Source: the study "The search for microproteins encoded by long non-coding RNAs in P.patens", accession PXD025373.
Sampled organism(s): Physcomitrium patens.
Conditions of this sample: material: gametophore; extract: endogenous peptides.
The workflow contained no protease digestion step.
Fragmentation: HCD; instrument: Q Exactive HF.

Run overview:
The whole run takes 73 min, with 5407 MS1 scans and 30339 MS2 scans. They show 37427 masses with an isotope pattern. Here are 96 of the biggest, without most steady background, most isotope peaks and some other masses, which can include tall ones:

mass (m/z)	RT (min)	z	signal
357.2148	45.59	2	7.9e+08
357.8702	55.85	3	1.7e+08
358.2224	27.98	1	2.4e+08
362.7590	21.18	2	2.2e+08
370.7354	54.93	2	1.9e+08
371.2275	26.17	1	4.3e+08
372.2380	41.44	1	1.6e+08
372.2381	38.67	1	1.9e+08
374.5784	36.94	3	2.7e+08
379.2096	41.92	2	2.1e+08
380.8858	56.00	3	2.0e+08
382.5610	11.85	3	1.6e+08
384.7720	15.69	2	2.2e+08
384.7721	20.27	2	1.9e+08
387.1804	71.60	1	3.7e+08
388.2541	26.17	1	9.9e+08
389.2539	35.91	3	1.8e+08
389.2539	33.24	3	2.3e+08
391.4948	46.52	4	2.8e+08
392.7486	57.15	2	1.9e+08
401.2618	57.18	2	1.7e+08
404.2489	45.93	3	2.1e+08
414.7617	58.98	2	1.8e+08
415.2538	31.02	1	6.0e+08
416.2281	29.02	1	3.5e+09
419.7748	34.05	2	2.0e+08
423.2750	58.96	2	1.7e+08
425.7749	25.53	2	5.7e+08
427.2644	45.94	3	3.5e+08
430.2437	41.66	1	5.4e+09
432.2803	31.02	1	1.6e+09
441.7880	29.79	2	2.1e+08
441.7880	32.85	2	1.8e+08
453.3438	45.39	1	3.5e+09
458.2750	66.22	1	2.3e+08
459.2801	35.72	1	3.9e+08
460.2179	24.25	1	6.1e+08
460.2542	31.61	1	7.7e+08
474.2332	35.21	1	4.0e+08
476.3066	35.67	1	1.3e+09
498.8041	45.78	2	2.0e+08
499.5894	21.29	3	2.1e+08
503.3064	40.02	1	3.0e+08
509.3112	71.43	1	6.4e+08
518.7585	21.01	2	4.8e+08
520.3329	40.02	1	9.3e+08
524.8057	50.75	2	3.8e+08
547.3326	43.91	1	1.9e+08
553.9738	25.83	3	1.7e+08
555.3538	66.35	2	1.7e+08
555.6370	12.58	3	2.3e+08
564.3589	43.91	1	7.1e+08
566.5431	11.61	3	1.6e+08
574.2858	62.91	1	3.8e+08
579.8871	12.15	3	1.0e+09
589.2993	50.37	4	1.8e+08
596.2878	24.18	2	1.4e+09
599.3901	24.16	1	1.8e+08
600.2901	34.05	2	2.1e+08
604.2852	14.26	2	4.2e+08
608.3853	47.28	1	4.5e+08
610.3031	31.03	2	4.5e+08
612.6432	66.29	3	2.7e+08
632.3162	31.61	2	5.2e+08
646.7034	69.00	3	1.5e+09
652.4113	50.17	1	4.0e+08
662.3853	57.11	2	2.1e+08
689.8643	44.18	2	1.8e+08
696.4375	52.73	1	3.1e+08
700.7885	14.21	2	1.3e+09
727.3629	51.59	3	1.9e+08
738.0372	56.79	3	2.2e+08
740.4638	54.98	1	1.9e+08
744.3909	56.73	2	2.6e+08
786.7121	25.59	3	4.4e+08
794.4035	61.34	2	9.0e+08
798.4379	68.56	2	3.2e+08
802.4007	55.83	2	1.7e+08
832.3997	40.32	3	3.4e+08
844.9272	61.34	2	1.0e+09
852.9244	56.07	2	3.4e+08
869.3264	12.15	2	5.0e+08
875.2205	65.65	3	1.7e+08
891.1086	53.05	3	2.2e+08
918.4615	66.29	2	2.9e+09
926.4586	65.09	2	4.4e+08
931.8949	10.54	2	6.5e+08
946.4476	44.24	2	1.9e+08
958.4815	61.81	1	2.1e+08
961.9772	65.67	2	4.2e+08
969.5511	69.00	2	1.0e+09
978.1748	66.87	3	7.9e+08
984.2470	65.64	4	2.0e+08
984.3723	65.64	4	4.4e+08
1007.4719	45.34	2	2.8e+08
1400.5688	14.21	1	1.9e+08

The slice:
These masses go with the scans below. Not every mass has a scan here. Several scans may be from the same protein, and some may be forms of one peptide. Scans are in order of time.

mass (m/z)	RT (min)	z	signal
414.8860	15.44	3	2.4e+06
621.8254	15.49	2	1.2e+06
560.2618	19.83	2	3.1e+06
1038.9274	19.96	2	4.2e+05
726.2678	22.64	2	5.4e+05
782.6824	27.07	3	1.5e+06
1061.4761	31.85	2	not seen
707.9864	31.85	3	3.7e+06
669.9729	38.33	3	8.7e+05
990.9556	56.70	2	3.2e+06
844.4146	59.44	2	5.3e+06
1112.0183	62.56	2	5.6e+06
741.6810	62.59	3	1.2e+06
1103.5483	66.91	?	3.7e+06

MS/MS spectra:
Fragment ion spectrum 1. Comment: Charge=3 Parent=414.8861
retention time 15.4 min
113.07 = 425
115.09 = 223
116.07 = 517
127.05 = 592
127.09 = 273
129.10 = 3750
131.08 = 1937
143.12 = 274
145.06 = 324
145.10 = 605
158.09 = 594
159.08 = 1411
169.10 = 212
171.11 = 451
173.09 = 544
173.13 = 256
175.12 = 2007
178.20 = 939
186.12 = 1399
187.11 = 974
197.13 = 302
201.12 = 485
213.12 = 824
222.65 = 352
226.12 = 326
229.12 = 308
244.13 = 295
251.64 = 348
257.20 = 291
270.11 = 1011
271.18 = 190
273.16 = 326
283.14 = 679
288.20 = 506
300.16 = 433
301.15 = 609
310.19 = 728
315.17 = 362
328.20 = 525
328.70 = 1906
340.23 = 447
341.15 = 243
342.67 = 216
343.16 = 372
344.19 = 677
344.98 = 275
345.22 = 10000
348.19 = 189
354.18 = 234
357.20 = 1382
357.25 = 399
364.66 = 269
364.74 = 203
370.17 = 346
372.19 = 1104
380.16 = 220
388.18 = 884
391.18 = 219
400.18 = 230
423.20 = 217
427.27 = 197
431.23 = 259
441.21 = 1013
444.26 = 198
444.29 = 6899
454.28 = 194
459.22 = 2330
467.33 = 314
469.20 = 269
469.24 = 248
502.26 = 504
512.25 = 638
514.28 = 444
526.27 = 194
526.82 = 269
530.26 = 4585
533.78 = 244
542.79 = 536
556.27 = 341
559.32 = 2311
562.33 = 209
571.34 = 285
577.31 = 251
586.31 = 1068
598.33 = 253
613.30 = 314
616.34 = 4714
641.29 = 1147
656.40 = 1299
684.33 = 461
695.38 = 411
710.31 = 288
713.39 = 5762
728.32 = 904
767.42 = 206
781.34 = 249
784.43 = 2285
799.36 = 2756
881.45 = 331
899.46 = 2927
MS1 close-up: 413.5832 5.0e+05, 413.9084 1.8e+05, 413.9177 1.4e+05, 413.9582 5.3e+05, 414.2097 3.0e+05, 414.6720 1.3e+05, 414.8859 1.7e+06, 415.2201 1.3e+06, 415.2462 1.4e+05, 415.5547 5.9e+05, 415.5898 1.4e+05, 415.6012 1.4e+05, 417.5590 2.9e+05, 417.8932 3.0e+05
Candidate: ASGKDAPGDVGLR
Estimated confidence: 0.99
Protein: Uncharacterized protein (PHYPA_027219, A0A2K1I9U6)
Explained peaks:
* 175.12 = y1
* 288.20 = y2
* 345.22 = y3
* 444.29 = y4
* 222.65 = y4(2+)
* 559.32 = y5
* 616.34 = y6
* 713.39 = y7
* 357.20 = y7(2+)
* 784.43 = y8
* 899.46 = y9
* 514.28 = y10(2+)
* 542.79 = y11(2+)
* 586.31 = y12(2+)
* 159.08 = b2
* 344.19 = b4
* 459.22 = b5
* 530.26 = b6
* 684.33 = b8
* 342.67 = b8(2+)
* 799.36 = b9
* 400.18 = b9(2+)
* 158.09 = y1-NH3
* 271.18 = y2-NH3
* 328.20 = y3-NH3
* 427.27 = y4-NH3
* 598.33 = y6-H2O
* 300.16 = y6-NH3(2+)
* 695.38 = y7-H2O
* 348.19 = y7-H2O(2+)
* 881.45 = y9-H2O
* 533.78 = y11-H2O(2+)
* 577.31 = y12-H2O(2+)
* 441.21 = b5-H2O
* 512.25 = b6-H2O
* 781.34 = b9-H2O
* 391.18 = b9-H2O(2+)
* 131.08 = a2
* 431.23 = a5
* 502.26 = a6
* 127.05 = SG-H2O internal
* 143.12 = GL-CO internal
* 145.06 = SG internal
* 169.10 = AP internal
* 171.11 = GL internal
* 186.12 = GK internal
* 226.12 = APG internal
* 244.13 = KD internal
* 270.11 = PGD internal
* 273.16 = SGK internal
* 301.15 = GKD internal
* 315.17 = KDA internal
* 341.15 = DAPG internal
* 372.19 = GKDA internal
* 388.18 = SGKD internal

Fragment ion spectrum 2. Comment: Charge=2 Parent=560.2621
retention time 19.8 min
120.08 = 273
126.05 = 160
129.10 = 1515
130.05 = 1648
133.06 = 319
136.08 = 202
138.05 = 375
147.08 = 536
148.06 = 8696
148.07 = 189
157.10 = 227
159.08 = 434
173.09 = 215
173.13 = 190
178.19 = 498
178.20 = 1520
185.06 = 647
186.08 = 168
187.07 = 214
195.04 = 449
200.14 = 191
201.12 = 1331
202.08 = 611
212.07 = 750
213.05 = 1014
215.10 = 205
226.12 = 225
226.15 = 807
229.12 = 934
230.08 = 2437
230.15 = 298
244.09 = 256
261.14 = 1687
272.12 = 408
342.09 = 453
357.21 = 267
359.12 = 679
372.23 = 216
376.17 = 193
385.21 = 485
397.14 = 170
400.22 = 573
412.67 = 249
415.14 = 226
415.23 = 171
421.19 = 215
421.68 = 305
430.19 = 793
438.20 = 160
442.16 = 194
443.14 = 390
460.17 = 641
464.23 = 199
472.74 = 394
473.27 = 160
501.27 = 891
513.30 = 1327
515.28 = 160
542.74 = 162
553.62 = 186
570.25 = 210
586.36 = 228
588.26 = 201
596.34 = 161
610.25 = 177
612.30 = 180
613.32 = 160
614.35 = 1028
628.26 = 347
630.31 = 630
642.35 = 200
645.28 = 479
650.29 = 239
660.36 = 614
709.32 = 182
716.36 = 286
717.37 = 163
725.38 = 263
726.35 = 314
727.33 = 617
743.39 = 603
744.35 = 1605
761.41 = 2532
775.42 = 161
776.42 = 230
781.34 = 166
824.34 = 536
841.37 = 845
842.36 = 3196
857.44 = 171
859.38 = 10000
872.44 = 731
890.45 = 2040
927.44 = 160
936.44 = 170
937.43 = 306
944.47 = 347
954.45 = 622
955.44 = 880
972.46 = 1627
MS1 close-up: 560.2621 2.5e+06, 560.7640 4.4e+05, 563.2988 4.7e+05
Candidate: DNETKGVDIE
Estimated confidence: 0.99
Protein: Uncharacterized protein (PHYPA_027219, A0A2K1I9U6)
Explained peaks:
* 148.06 = y1
* 261.14 = y2
* 376.17 = y3
* 660.36 = y6
* 761.41 = y7
* 890.45 = y8
* 230.08 = b2
* 359.12 = b3
* 460.17 = b4
* 588.26 = b5
* 645.28 = b6
* 744.35 = b7
* 859.38 = b8
* 430.19 = b8(2+)
* 972.46 = b9
* 130.05 = y1-H2O
* 642.35 = y6-H2O
* 743.39 = y7-H2O
* 872.44 = y8-H2O
* 212.07 = b2-H2O
* 213.05 = b2-NH3
* 342.09 = b3-NH3
* 442.16 = b4-H2O
* 443.14 = b4-NH3
* 570.25 = b5-H2O
* 628.26 = b6-NH3
* 726.35 = b7-H2O
* 727.33 = b7-NH3
* 841.37 = b8-H2O
* 842.36 = b8-NH3
* 421.19 = b8-H2O(2+)
* 421.68 = b8-NH3(2+)
* 954.45 = b9-H2O
* 955.44 = b9-NH3
* 202.08 = a2
* 716.36 = a7
* 944.47 = a9
* 129.10 = GV-CO internal
* 157.10 = GV internal
* 201.12 = DI-CO internal
* 215.10 = VD internal
* 229.12 = DI internal
* 230.15 = TK internal
* 244.09 = NE internal
* 272.12 = GVD internal
* 385.21 = GVDI internal
* 400.22 = KGVD internal

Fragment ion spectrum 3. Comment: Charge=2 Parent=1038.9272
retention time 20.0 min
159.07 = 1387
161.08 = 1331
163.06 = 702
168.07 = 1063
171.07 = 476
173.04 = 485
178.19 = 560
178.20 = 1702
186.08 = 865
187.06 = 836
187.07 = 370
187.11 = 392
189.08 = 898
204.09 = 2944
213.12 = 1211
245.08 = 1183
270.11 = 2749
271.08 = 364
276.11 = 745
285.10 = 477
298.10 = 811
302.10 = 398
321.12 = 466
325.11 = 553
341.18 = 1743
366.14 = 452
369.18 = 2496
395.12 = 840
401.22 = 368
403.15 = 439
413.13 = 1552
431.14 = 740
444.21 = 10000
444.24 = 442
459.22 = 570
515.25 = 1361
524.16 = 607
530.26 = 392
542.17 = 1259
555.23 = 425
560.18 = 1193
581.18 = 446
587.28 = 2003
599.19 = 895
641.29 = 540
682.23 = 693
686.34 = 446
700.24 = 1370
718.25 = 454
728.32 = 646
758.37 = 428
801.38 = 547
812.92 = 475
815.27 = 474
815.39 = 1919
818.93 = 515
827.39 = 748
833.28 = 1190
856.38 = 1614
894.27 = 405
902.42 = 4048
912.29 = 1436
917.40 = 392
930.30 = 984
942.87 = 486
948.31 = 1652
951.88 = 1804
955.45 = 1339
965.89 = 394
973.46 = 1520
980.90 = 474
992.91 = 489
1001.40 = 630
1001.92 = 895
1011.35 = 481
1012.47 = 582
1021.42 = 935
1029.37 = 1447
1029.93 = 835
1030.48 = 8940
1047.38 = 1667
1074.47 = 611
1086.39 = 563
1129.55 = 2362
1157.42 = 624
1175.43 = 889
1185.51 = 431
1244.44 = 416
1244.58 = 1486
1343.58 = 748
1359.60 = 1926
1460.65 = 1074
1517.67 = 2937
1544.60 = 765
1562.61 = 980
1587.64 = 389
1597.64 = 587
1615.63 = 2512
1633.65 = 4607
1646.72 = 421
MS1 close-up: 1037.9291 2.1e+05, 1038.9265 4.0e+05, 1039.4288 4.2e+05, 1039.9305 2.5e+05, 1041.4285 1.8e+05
Candidate: EGEDEGTDDVGASGKDAPGDVG
Estimated confidence: 0.99
Protein: Uncharacterized protein (PHYPA_027219, A0A2K1I9U6)
Explained peaks:
* 444.21 = y5
* 515.25 = y6
* 758.37 = y8
* 815.39 = y9
* 902.42 = y10
* 973.46 = y11
* 1030.48 = y12
* 1129.55 = y13
* 1244.58 = y14
* 1359.60 = y15
* 1460.65 = y16
* 1517.67 = y17
* 1646.72 = y18
* 187.07 = b2
* 431.14 = b4
* 560.18 = b5
* 718.25 = b7
* 833.28 = b8
* 948.31 = b9
* 1047.38 = b10
* 1175.43 = b12
* 1562.61 = b16
* 1633.65 = b17
* 951.88 = b20(2+)
* 955.45 = y11-H2O
* 1012.47 = y12-H2O
* 965.89 = y21-NH3(2+)
* 298.10 = b3-H2O
* 413.13 = b4-H2O
* 542.17 = b5-H2O
* 599.19 = b6-H2O
* 700.24 = b7-H2O
* 815.27 = b8-H2O
* 930.30 = b9-H2O
* 1029.37 = b10-H2O
* 1086.39 = b11-H2O
* 1157.42 = b12-H2O
* 1544.60 = b16-H2O
* 1615.63 = b17-H2O
* 942.87 = b20-H2O(2+)
* 403.15 = a4
* 1029.93 = precursor-H2O(2+)
* 245.08 = ED internal
* 270.11 = PGD internal
* 302.10 = GED internal
* 369.18 = PGDV internal

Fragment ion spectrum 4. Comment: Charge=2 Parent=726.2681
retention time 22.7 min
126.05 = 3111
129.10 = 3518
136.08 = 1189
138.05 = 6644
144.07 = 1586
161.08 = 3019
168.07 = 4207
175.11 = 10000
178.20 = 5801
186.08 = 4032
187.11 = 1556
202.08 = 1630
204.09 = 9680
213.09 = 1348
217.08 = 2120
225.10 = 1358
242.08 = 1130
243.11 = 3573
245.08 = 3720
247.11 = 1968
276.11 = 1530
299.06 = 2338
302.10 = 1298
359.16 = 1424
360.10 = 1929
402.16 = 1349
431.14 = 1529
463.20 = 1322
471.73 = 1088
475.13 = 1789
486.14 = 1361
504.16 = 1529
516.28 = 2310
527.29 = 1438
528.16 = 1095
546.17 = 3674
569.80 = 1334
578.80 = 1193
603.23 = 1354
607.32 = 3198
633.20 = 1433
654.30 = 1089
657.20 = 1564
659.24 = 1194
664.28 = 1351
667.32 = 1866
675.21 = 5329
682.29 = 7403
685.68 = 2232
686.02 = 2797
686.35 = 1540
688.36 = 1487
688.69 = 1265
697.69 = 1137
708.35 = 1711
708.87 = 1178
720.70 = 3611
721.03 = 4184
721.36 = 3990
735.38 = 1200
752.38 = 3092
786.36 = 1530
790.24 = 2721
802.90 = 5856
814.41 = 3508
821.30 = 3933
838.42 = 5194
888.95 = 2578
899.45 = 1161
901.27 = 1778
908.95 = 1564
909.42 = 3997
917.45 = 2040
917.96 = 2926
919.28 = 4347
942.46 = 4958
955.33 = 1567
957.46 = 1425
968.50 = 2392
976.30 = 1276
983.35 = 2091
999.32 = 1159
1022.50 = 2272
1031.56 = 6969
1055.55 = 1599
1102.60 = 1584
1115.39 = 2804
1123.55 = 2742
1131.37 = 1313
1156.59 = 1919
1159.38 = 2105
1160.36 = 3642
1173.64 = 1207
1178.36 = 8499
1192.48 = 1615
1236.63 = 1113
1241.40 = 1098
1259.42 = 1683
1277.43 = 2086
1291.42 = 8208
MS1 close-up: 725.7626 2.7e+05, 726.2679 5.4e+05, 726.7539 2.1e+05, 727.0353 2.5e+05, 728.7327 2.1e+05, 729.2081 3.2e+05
Candidate: DEDDAEDEGSDVVG
Estimated confidence: 0.99
Protein: Uncharacterized protein (PHYPA_027219, A0A2K1I9U6)
Explained peaks:
* 175.11 = y2
* 245.08 = b2
* 360.10 = b3
* 475.13 = b4
* 546.17 = b5
* 675.21 = b6
* 790.24 = b7
* 919.28 = b8
* 976.30 = b9
* 1178.36 = b11
* 1277.43 = b12
* 528.16 = b5-H2O
* 657.20 = b6-H2O
* 901.27 = b8-H2O
* 1160.36 = b11-H2O
* 1259.42 = b12-H2O
* 217.08 = a2
* 302.10 = DDA internal
* 359.16 = GSDV internal
* 431.14 = EDDA internal

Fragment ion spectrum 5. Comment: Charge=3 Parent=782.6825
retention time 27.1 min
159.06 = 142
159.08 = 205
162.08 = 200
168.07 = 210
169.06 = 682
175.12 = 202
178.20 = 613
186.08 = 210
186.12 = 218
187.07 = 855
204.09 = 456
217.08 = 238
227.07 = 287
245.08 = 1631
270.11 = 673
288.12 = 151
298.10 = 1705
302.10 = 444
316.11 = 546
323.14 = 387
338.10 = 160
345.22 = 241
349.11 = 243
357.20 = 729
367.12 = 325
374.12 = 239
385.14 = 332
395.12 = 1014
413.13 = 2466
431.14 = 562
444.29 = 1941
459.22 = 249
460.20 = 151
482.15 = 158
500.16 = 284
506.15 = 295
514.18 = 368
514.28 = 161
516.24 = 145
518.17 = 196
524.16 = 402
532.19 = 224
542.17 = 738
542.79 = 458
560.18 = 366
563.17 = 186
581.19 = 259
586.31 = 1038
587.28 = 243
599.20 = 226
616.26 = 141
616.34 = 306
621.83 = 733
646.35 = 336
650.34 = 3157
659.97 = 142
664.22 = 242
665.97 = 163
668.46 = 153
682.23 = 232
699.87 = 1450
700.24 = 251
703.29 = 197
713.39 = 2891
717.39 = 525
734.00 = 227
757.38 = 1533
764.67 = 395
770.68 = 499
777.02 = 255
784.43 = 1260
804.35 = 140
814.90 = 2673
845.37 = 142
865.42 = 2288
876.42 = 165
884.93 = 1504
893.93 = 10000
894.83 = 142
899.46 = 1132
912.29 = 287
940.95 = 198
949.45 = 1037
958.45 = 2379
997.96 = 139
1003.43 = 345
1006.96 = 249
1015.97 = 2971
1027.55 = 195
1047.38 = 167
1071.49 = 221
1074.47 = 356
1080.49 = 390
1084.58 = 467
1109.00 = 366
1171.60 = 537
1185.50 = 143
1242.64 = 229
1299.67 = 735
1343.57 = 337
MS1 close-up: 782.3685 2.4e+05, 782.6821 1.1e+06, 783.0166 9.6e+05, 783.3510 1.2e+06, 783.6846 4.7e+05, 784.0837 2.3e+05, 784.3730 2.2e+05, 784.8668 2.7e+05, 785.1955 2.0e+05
Against scan 3, this peptide measures about 269.19 Da heavier. Shared peaks include that scan's b2, b4, b5 and b10. Moved by the same mass: scan 3's y5 to 713.39 (y7 here), y6 to 784.43 (y8 here), y8 to 1027.55 (y10 here), y9 to 1084.58 (y11 here), y10 to 1171.60 (y12 here).
Candidate: EGEDEGTDDVGASGKDAPGDVGLR
Estimated confidence: 0.99
Protein: Uncharacterized protein (PHYPA_027219, A0A2K1I9U6)
Explained peaks:
* 175.12 = y1
* 345.22 = y3
* 444.29 = y4
* 616.34 = y6
* 713.39 = y7
* 357.20 = y7(2+)
* 784.43 = y8
* 899.46 = y9
* 1027.55 = y10
* 514.28 = y10(2+)
* 1084.58 = y11
* 542.79 = y11(2+)
* 1171.60 = y12
* 586.31 = y12(2+)
* 1242.64 = y13
* 621.83 = y13(2+)
* 1299.67 = y14
* 650.34 = y14(2+)
* 699.87 = y15(2+)
* 757.38 = y16(2+)
* 814.90 = y17(2+)
* 865.42 = y18(2+)
* 893.93 = y19(2+)
* 958.45 = y20(2+)
* 1015.97 = y21(2+)
* 1080.49 = y22(2+)
* 1109.00 = y23(2+)
* 187.07 = b2
* 316.11 = b3
* 431.14 = b4
* 560.18 = b5
* 1047.38 = b10
* 884.93 = y19-H2O(2+)
* 949.45 = y20-H2O(2+)
* 1006.96 = y21-H2O(2+)
* 1071.49 = y22-H2O(2+)
* 169.06 = b2-H2O
* 298.10 = b3-H2O
* 413.13 = b4-H2O
* 542.17 = b5-H2O
* 599.20 = b6-H2O
* 700.24 = b7-H2O
* 159.08 = a2
* 288.12 = a3
* 532.19 = a5
* 186.12 = GK internal
* 217.08 = TD internal
* 227.07 = ED-H2O internal
* 245.08 = ED internal
* 270.11 = PGD internal
* 302.10 = GED internal
* 374.12 = EDE internal

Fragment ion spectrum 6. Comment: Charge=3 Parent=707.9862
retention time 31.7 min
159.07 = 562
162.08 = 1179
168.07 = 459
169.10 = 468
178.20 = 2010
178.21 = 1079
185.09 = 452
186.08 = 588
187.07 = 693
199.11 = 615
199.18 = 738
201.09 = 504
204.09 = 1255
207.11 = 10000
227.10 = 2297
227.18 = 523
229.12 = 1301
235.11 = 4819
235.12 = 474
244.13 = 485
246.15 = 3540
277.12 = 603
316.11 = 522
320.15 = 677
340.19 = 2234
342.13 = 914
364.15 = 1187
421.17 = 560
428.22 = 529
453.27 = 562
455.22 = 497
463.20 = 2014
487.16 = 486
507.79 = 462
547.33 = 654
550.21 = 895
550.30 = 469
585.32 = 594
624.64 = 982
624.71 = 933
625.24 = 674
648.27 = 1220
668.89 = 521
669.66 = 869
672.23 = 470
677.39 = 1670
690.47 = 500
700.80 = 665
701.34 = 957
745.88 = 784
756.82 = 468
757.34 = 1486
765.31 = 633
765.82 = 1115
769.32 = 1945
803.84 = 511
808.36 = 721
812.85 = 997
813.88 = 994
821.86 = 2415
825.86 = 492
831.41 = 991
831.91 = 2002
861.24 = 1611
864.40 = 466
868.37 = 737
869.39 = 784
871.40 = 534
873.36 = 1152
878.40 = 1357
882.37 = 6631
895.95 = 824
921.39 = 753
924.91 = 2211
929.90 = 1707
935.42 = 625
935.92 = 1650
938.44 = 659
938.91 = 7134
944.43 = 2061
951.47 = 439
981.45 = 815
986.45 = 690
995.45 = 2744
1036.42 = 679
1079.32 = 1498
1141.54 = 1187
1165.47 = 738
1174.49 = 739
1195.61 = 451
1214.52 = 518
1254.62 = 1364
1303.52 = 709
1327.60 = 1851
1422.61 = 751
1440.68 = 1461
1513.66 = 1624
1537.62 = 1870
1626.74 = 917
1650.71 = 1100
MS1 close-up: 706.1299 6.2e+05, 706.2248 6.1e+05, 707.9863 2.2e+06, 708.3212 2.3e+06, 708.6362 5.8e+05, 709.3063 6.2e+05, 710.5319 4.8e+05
Candidate: SFEGEGEGKDEKEDPELLN
Estimated confidence: 0.99
Protein: Uncharacterized protein (PHYPA_027219, A0A2K1I9U6)
Explained peaks:
* 246.15 = y2
* 585.32 = y5
* 944.43 = y17(2+)
* 235.11 = b2
* 364.15 = b3
* 421.17 = b4
* 550.21 = b5
* 921.39 = b9
* 1036.42 = b10
* 1165.47 = b11
* 1422.61 = b13
* 1537.62 = b14
* 769.32 = b14(2+)
* 882.37 = b16(2+)
* 938.91 = b17(2+)
* 995.45 = b18(2+)
* 229.12 = y2-NH3
* 871.40 = y16-NH3(2+)
* 935.42 = y17-H2O(2+)
* 935.92 = y17-NH3(2+)
* 873.36 = b16-H2O(2+)
* 929.90 = b17-H2O(2+)
* 986.45 = b18-H2O(2+)
* 207.11 = a2
* 187.07 = EG internal
* 199.11 = PE-CO internal
* 199.18 = LL-CO internal
* 227.10 = PE internal
* 227.18 = LL internal
* 244.13 = KD internal
* 277.12 = FE internal
* 316.11 = EGE internal
* 340.19 = PEL internal
* 342.13 = EDP internal
* 453.27 = PELL internal
* 455.22 = DPEL internal

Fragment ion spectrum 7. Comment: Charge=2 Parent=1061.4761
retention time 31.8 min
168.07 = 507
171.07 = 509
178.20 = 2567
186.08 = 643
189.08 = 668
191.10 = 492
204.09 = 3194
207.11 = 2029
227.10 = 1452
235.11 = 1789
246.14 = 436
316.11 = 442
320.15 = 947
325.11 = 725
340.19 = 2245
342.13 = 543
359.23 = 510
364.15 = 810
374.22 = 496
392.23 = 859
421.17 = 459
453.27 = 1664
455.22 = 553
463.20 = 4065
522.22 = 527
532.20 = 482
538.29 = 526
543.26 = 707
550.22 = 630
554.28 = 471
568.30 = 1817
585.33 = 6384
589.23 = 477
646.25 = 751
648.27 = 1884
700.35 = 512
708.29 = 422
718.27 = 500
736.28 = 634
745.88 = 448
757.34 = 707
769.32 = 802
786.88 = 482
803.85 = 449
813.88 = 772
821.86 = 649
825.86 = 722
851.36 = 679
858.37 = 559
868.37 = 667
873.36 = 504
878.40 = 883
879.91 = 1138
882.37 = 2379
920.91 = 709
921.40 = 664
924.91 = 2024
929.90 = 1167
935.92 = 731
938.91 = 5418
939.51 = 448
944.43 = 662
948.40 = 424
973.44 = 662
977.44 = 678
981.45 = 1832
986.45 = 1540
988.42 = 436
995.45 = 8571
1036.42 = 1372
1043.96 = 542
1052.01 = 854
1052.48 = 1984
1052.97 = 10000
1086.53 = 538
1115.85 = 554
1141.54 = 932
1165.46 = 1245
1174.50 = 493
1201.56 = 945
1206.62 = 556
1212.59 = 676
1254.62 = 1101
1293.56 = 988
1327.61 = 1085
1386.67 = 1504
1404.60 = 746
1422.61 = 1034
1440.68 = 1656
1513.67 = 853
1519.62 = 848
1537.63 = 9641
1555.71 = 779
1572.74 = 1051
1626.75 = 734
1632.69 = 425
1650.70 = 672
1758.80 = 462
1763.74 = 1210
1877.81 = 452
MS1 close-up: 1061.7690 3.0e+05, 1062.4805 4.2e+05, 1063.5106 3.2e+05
Same neutral mass as scan 6, at another charge and at about the same time. Recurring here: that scan's b14, b14(2+), b16(2+), b17(2+), b18(2+), y2, y5 and y17(2+).
Candidate: SFEGEGEGKDEKEDPELLN
Estimated confidence: 0.99
Protein: Uncharacterized protein (PHYPA_027219, A0A2K1I9U6)
Explained peaks:
* 246.14 = y2
* 359.23 = y3
* 585.33 = y5
* 700.35 = y6
* 1086.53 = y9
* 1201.56 = y10
* 1386.67 = y12
* 1572.74 = y14
* 786.88 = y14(2+)
* 1758.80 = y16
* 879.91 = y16(2+)
* 944.43 = y17(2+)
* 235.11 = b2
* 364.15 = b3
* 421.17 = b4
* 550.22 = b5
* 736.28 = b7
* 921.40 = b9
* 1036.42 = b10
* 1165.46 = b11
* 1293.56 = b12
* 1422.61 = b13
* 1537.63 = b14
* 769.32 = b14(2+)
* 1763.74 = b16
* 882.37 = b16(2+)
* 938.91 = b17(2+)
* 995.45 = b18(2+)
* 568.30 = y5-NH3
* 1555.71 = y14-NH3
* 935.92 = y17-NH3(2+)
* 532.20 = b5-H2O
* 589.23 = b6-H2O
* 718.27 = b7-H2O
* 1404.60 = b13-H2O
* 1519.62 = b14-H2O
* 873.36 = b16-H2O(2+)
* 929.90 = b17-H2O(2+)
* 986.45 = b18-H2O(2+)
* 207.11 = a2
* 522.22 = a5
* 708.29 = a7
* 1052.48 = precursor-H2O(2+)
* 1052.97 = precursor-NH3(2+)
* 227.10 = PE internal
* 316.11 = EGE internal
* 340.19 = PEL internal
* 342.13 = EDP internal
* 453.27 = PELL internal
* 455.22 = DPEL internal

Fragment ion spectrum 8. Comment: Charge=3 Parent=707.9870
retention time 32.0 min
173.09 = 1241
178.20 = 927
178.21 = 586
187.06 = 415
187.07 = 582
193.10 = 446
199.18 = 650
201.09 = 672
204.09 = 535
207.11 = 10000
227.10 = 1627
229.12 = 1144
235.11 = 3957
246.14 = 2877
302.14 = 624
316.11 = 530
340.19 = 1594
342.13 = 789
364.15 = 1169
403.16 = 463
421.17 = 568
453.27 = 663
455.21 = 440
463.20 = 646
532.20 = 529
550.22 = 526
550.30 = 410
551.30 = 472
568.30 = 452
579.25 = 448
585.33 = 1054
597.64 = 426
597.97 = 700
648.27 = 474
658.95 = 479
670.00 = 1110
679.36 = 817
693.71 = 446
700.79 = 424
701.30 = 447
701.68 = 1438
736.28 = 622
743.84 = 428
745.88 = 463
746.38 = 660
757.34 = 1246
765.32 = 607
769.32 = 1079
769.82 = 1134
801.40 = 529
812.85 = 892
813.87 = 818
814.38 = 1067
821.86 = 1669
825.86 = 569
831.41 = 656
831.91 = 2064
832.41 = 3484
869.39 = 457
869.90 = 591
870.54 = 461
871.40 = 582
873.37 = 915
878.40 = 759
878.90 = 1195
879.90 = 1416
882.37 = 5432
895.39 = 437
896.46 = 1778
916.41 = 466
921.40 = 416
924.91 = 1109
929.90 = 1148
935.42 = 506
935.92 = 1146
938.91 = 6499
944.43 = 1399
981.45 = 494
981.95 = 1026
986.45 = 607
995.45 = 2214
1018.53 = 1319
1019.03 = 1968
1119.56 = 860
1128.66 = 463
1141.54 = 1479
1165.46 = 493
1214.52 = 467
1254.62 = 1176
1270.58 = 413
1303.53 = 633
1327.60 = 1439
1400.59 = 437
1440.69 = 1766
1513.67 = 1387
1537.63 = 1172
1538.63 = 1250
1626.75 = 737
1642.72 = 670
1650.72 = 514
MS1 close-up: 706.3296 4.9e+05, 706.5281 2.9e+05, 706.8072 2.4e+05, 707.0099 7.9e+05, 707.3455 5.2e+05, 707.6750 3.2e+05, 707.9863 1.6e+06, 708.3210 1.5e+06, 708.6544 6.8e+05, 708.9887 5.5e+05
Same neutral mass as scan 7, at another charge and at about the same time. Recurring here: scan 7's b14(2+), b16(2+), b17(2+), b18(2+), y2, y5, y16(2+) and y17(2+).
Candidate: SFEGEGEGKDEKEDPELLN
Estimated confidence: 0.99
Protein: Uncharacterized protein (PHYPA_027219, A0A2K1I9U6)
Explained peaks:
* 246.14 = y2
* 585.33 = y5
* 879.90 = y16(2+)
* 944.43 = y17(2+)
* 235.11 = b2
* 364.15 = b3
* 421.17 = b4
* 550.22 = b5
* 736.28 = b7
* 921.40 = b9
* 1165.46 = b11
* 1537.63 = b14
* 769.32 = b14(2+)
* 882.37 = b16(2+)
* 938.91 = b17(2+)
* 995.45 = b18(2+)
* 229.12 = y2-NH3
* 568.30 = y5-NH3
* 871.40 = y16-NH3(2+)
* 935.42 = y17-H2O(2+)
* 935.92 = y17-NH3(2+)
* 403.16 = b4-H2O
* 532.20 = b5-H2O
* 873.37 = b16-H2O(2+)
* 929.90 = b17-H2O(2+)
* 986.45 = b18-H2O(2+)
* 207.11 = a2
* 187.07 = EG internal
* 227.10 = PE internal
* 316.11 = EGE internal
* 340.19 = PEL internal
* 342.13 = EDP internal
* 453.27 = PELL internal
* 455.21 = DPEL internal
* 769.82 = b14(2+) M+1
* 1538.63 = b14 M+1

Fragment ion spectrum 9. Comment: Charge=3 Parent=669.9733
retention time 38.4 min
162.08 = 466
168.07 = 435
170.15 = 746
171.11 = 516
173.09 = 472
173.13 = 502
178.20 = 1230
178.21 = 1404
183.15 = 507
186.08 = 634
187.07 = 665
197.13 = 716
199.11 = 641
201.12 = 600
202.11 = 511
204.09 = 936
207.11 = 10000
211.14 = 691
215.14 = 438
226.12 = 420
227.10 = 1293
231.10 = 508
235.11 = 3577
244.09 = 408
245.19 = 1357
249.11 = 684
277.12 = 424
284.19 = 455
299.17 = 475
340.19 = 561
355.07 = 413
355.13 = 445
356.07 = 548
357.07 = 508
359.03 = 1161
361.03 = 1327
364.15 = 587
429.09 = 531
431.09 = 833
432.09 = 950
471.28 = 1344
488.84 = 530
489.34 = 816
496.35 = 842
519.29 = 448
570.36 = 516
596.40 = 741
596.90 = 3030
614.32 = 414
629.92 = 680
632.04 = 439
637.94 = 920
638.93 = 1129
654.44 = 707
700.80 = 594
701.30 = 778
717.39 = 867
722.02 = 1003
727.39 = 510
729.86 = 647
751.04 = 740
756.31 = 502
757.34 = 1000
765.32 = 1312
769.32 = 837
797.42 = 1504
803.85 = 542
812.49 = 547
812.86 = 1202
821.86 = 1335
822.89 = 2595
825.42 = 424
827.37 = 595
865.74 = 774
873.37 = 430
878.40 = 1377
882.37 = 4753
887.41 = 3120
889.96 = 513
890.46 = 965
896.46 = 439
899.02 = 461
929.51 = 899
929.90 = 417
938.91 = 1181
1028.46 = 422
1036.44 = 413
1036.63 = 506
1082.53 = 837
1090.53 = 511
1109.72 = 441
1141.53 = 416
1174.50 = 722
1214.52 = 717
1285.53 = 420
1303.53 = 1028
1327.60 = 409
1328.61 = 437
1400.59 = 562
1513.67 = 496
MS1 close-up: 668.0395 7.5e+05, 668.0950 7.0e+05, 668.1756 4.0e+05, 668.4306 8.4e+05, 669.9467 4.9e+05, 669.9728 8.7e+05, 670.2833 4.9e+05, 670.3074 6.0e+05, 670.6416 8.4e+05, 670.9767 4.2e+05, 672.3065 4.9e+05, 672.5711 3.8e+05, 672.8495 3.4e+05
Against scan 6, this peptide measures about 114.04 Da lighter. Recurring here: scan 6's b2, b3, b14(2+), b16(2+) and b17(2+). Shifted by that mass, divided by the ion's charge: scan 6's y5 to 471.28 (y4 here), y17(2+) to 887.41 (y16(2+) here).
Candidate: SFEGEGEGKDEKEDPELL
Estimated confidence: 0.90
Protein: Uncharacterized protein (PHYPA_027219, A0A2K1I9U6)
Explained peaks:
* 245.19 = y2
* 471.28 = y4
* 729.86 = y13(2+)
* 822.89 = y15(2+)
* 887.41 = y16(2+)
* 235.11 = b2
* 364.15 = b3
* 769.32 = b14(2+)
* 882.37 = b16(2+)
* 938.91 = b17(2+)
* 878.40 = y16-H2O(2+)
* 873.37 = b16-H2O(2+)
* 929.90 = b17-H2O(2+)
* 207.11 = a2
* 244.09 = GEG internal
* 340.19 = PEL internal

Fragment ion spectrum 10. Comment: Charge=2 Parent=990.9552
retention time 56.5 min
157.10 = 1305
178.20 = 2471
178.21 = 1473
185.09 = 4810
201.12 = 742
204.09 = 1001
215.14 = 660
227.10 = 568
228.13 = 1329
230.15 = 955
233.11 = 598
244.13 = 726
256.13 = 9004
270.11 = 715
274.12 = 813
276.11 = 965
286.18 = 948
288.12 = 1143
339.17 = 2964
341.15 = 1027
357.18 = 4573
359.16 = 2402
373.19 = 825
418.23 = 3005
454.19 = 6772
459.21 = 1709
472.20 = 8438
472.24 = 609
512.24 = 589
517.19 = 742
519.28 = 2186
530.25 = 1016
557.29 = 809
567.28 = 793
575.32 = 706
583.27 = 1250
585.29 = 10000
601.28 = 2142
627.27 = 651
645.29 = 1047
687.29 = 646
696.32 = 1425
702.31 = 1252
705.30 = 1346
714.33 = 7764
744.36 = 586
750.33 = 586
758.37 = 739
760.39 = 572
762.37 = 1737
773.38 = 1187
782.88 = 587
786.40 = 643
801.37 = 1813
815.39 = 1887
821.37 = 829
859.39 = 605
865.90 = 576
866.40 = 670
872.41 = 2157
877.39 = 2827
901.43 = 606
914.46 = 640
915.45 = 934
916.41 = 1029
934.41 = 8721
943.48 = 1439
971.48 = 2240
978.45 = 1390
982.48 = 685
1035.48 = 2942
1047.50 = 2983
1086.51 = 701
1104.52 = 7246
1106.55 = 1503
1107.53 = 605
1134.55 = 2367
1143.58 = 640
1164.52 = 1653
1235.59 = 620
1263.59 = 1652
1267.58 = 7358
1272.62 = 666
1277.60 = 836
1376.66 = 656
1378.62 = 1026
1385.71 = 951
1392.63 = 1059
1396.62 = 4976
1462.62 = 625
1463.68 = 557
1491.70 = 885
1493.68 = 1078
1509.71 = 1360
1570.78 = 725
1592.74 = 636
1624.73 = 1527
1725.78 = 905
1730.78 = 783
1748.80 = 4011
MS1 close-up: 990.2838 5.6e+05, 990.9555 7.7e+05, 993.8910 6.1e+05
Candidate: (+42.01)-AAATDLEYGLGDNETKGVD
Estimated confidence: 0.99
Protein: Uncharacterized protein (PHYPA_027219, A0A2K1I9U6)
Explained peaks:
* 233.11 = y2
* 418.23 = y4
* 519.28 = y5
* 762.37 = y7
* 1267.58 = y12
* 1396.62 = y13
* 1509.71 = y14
* 1624.73 = y15
* 1725.78 = y16
* 185.09 = b2
* 256.13 = b3
* 357.18 = b4
* 472.20 = b5
* 585.29 = b6
* 714.33 = b7
* 877.39 = b8
* 934.41 = b9
* 1047.50 = b10
* 1104.52 = b11
* 1462.62 = b14
* 1748.80 = b17
* 744.36 = y7-H2O
* 1378.62 = y13-H2O
* 1491.70 = y14-H2O
* 339.17 = b4-H2O
* 454.19 = b5-H2O
* 567.28 = b6-H2O
* 696.32 = b7-H2O
* 859.39 = b8-H2O
* 916.41 = b9-H2O
* 1086.51 = b11-H2O
* 1730.78 = b17-H2O
* 865.90 = b17-H2O(2+)
* 157.10 = a2
* 228.13 = a3
* 557.29 = a6
* 230.15 = TK internal
* 244.13 = AAT internal
* 270.11 = ATD-H2O internal
* 288.12 = ATD internal
* 359.16 = AATD internal
* 459.21 = TDLE internal
* 866.40 = b17-H2O(2+) M+1

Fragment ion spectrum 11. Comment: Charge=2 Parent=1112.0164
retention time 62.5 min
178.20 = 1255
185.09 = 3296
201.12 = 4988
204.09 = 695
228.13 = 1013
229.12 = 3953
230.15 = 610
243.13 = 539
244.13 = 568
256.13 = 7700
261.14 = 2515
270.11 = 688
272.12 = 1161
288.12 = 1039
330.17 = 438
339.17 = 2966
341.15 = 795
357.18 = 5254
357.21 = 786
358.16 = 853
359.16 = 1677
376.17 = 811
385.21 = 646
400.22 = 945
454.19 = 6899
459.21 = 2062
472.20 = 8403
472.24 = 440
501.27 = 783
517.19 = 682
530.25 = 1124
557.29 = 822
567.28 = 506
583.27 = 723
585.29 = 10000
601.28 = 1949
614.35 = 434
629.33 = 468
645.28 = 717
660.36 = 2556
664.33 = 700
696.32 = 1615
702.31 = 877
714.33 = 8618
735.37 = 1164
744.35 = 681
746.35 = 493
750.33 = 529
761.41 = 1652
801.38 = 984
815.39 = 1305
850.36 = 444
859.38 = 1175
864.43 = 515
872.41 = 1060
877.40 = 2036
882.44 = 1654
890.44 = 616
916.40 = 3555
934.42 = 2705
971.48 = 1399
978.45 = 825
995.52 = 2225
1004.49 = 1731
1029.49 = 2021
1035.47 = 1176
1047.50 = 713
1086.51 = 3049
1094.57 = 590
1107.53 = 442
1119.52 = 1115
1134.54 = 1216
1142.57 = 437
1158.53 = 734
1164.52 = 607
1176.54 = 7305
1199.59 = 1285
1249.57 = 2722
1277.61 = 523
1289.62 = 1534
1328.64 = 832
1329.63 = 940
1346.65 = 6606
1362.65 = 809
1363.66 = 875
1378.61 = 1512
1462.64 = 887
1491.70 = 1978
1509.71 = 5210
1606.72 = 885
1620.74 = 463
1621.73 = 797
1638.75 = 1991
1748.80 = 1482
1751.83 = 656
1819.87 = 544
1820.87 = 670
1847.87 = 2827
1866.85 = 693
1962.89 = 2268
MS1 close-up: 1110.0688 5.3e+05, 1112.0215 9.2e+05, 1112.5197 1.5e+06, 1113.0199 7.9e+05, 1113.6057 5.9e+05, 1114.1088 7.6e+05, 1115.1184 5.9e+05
Relative to scan 10, this peptide measures about 242.12 Da heavier. Recurring here: that scan's b5, b6, b7, b8, b9, b10, b14 and b17. Moved by the same mass: that scan's y4 to 660.36 (y6 here), y5 to 761.41 (y7 here), y7 to 1004.49 (y9 here), y12 to 1509.71 (y14 here), y13 to 1638.75 (y15 here).
Candidate: (+42.01)-AAATDLEYGLGDNETKGVDIE
Estimated confidence: 0.99
Protein: Uncharacterized protein (PHYPA_027219, A0A2K1I9U6)
Explained peaks:
* 261.14 = y2
* 376.17 = y3
* 660.36 = y6
* 761.41 = y7
* 890.44 = y8
* 1004.49 = y9
* 1119.52 = y10
* 1176.54 = y11
* 1289.62 = y12
* 1346.65 = y13
* 1509.71 = y14
* 1638.75 = y15
* 1751.83 = y16
* 1866.85 = y17
* 185.09 = b2
* 256.13 = b3
* 357.18 = b4
* 472.20 = b5
* 585.29 = b6
* 714.33 = b7
* 877.40 = b8
* 934.42 = b9
* 1047.50 = b10
* 1462.64 = b14
* 1748.80 = b17
* 1847.87 = b18
* 1962.89 = b19
* 243.13 = y2-H2O
* 358.16 = y3-H2O
* 1158.53 = y11-H2O
* 1328.64 = y13-H2O
* 1329.63 = y13-NH3
* 1491.70 = y14-H2O
* 746.35 = y14-H2O(2+)
* 1620.74 = y15-H2O
* 1621.73 = y15-NH3
* 339.17 = b4-H2O
* 454.19 = b5-H2O
* 567.28 = b6-H2O
* 696.32 = b7-H2O
* 859.38 = b8-H2O
* 916.40 = b9-H2O
* 1029.49 = b10-H2O
* 1086.51 = b11-H2O
* 228.13 = a3
* 557.29 = a6
* 1819.87 = a18
* 201.12 = DL-CO internal
* 229.12 = DL internal
* 230.15 = TK internal
* 244.13 = AAT internal
* 270.11 = ATD-H2O internal
* 272.12 = GVD internal
* 288.12 = ATD internal
* 330.17 = TDL internal
* 359.16 = AATD internal
* 385.21 = GVDI internal
* 400.22 = KGVD internal
* 459.21 = TDLE internal
* 1820.87 = a18 M+1

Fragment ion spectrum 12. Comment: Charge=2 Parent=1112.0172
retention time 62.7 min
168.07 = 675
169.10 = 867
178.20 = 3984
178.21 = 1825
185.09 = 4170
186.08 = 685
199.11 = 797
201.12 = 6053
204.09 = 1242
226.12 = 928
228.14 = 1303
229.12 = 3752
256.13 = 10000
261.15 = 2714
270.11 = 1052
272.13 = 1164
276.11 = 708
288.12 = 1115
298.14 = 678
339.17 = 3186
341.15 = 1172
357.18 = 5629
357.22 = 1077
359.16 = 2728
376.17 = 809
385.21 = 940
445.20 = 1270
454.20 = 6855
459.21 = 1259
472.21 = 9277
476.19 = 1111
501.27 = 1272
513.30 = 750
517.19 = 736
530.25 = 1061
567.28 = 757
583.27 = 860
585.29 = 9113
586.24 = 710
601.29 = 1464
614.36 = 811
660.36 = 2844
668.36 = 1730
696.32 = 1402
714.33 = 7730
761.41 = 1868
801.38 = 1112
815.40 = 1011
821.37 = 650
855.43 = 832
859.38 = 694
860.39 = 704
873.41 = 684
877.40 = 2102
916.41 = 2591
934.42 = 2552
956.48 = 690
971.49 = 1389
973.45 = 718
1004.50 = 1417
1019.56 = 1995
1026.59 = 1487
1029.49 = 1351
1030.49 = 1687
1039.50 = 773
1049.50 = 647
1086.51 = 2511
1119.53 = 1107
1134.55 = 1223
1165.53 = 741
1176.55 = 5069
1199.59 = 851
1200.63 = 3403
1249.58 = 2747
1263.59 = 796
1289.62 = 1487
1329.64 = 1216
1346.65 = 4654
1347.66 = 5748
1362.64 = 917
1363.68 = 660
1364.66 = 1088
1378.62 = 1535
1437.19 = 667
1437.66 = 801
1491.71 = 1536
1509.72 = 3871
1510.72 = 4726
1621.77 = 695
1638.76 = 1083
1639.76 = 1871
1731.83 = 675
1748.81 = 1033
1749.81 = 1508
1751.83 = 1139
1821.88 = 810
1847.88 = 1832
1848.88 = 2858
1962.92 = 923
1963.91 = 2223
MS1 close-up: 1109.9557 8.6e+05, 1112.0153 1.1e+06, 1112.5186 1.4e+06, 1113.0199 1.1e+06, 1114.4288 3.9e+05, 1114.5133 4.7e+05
Same precursor as scan 11 and at about the same time. The peaks in common include that scan's y9, y10, y11, y12, y13, y14, y15 and y16.
Candidate: (+42.01)-AAATDLEYGLGDNETKGVDIE
Estimated confidence: 0.99
Protein: Uncharacterized protein (PHYPA_027219, A0A2K1I9U6)
Explained peaks:
* 261.15 = y2
* 376.17 = y3
* 660.36 = y6
* 761.41 = y7
* 1004.50 = y9
* 1119.53 = y10
* 1176.55 = y11
* 1289.62 = y12
* 1346.65 = y13
* 1509.72 = y14
* 1638.76 = y15
* 1751.83 = y16
* 185.09 = b2
* 256.13 = b3
* 357.18 = b4
* 472.21 = b5
* 585.29 = b6
* 714.33 = b7
* 877.40 = b8
* 934.42 = b9
* 1748.81 = b17
* 1847.88 = b18
* 1962.92 = b19
* 873.41 = y8-NH3
* 1329.64 = y13-NH3
* 1491.71 = y14-H2O
* 1848.88 = y17-H2O
* 339.17 = b4-H2O
* 454.20 = b5-H2O
* 567.28 = b6-H2O
* 696.32 = b7-H2O
* 859.38 = b8-H2O
* 916.41 = b9-H2O
* 1029.49 = b10-H2O
* 1086.51 = b11-H2O
* 973.45 = b19-NH3(2+)
* 228.14 = a3
* 201.12 = DL-CO internal
* 229.12 = DL internal
* 270.11 = ATD-H2O internal
* 272.13 = GVD internal
* 288.12 = ATD internal
* 359.16 = AATD internal
* 385.21 = GVDI internal
* 459.21 = TDLE internal
* 860.39 = b8-H2O M+1
* 1030.49 = b10-H2O M+1
* 1347.66 = y13 M+1
* 1510.72 = y14 M+1
* 1639.76 = y15 M+1
* 1749.81 = b17 M+1

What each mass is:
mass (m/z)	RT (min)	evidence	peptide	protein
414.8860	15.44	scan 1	ASGKDAPGDVGLR	Uncharacterized protein (A0A2K1I9U6)
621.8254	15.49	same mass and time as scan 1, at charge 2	ASGKDAPGDVGLR	Uncharacterized protein (A0A2K1I9U6)
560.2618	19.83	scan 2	DNETKGVDIE	Uncharacterized protein (A0A2K1I9U6)
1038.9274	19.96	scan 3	EGEDEGTDDVGASGKDAPGDVG	Uncharacterized protein (A0A2K1I9U6)
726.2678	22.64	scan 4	DEDDAEDEGSDVVG	Uncharacterized protein (A0A2K1I9U6)
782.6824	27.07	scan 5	EGEDEGTDDVGASGKDAPGDVGLR	Uncharacterized protein (A0A2K1I9U6)
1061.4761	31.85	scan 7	SFEGEGEGKDEKEDPELLN	Uncharacterized protein (A0A2K1I9U6)
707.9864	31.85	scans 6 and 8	SFEGEGEGKDEKEDPELLN	Uncharacterized protein (A0A2K1I9U6)
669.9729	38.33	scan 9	SFEGEGEGKDEKEDPELL	Uncharacterized protein (A0A2K1I9U6)
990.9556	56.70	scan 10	(+42.01)-AAATDLEYGLGDNETKGVD	Uncharacterized protein (A0A2K1I9U6)
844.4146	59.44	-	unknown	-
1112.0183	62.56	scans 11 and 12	(+42.01)-AAATDLEYGLGDNETKGVDIE	Uncharacterized protein (A0A2K1I9U6)
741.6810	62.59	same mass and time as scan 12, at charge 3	(+42.01)-AAATDLEYGLGDNETKGVDIE	Uncharacterized protein (A0A2K1I9U6)
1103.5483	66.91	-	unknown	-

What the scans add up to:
- Scans 1, 2, 3, 4, 5, 6, 7, 8, 9, 10, 11 and 12: 9 peptides of Uncharacterized protein (PHYPA_027219, A0A2K1I9U6). These scans cover residues 2-22, 86-104 and 126-163 of its 191 residues.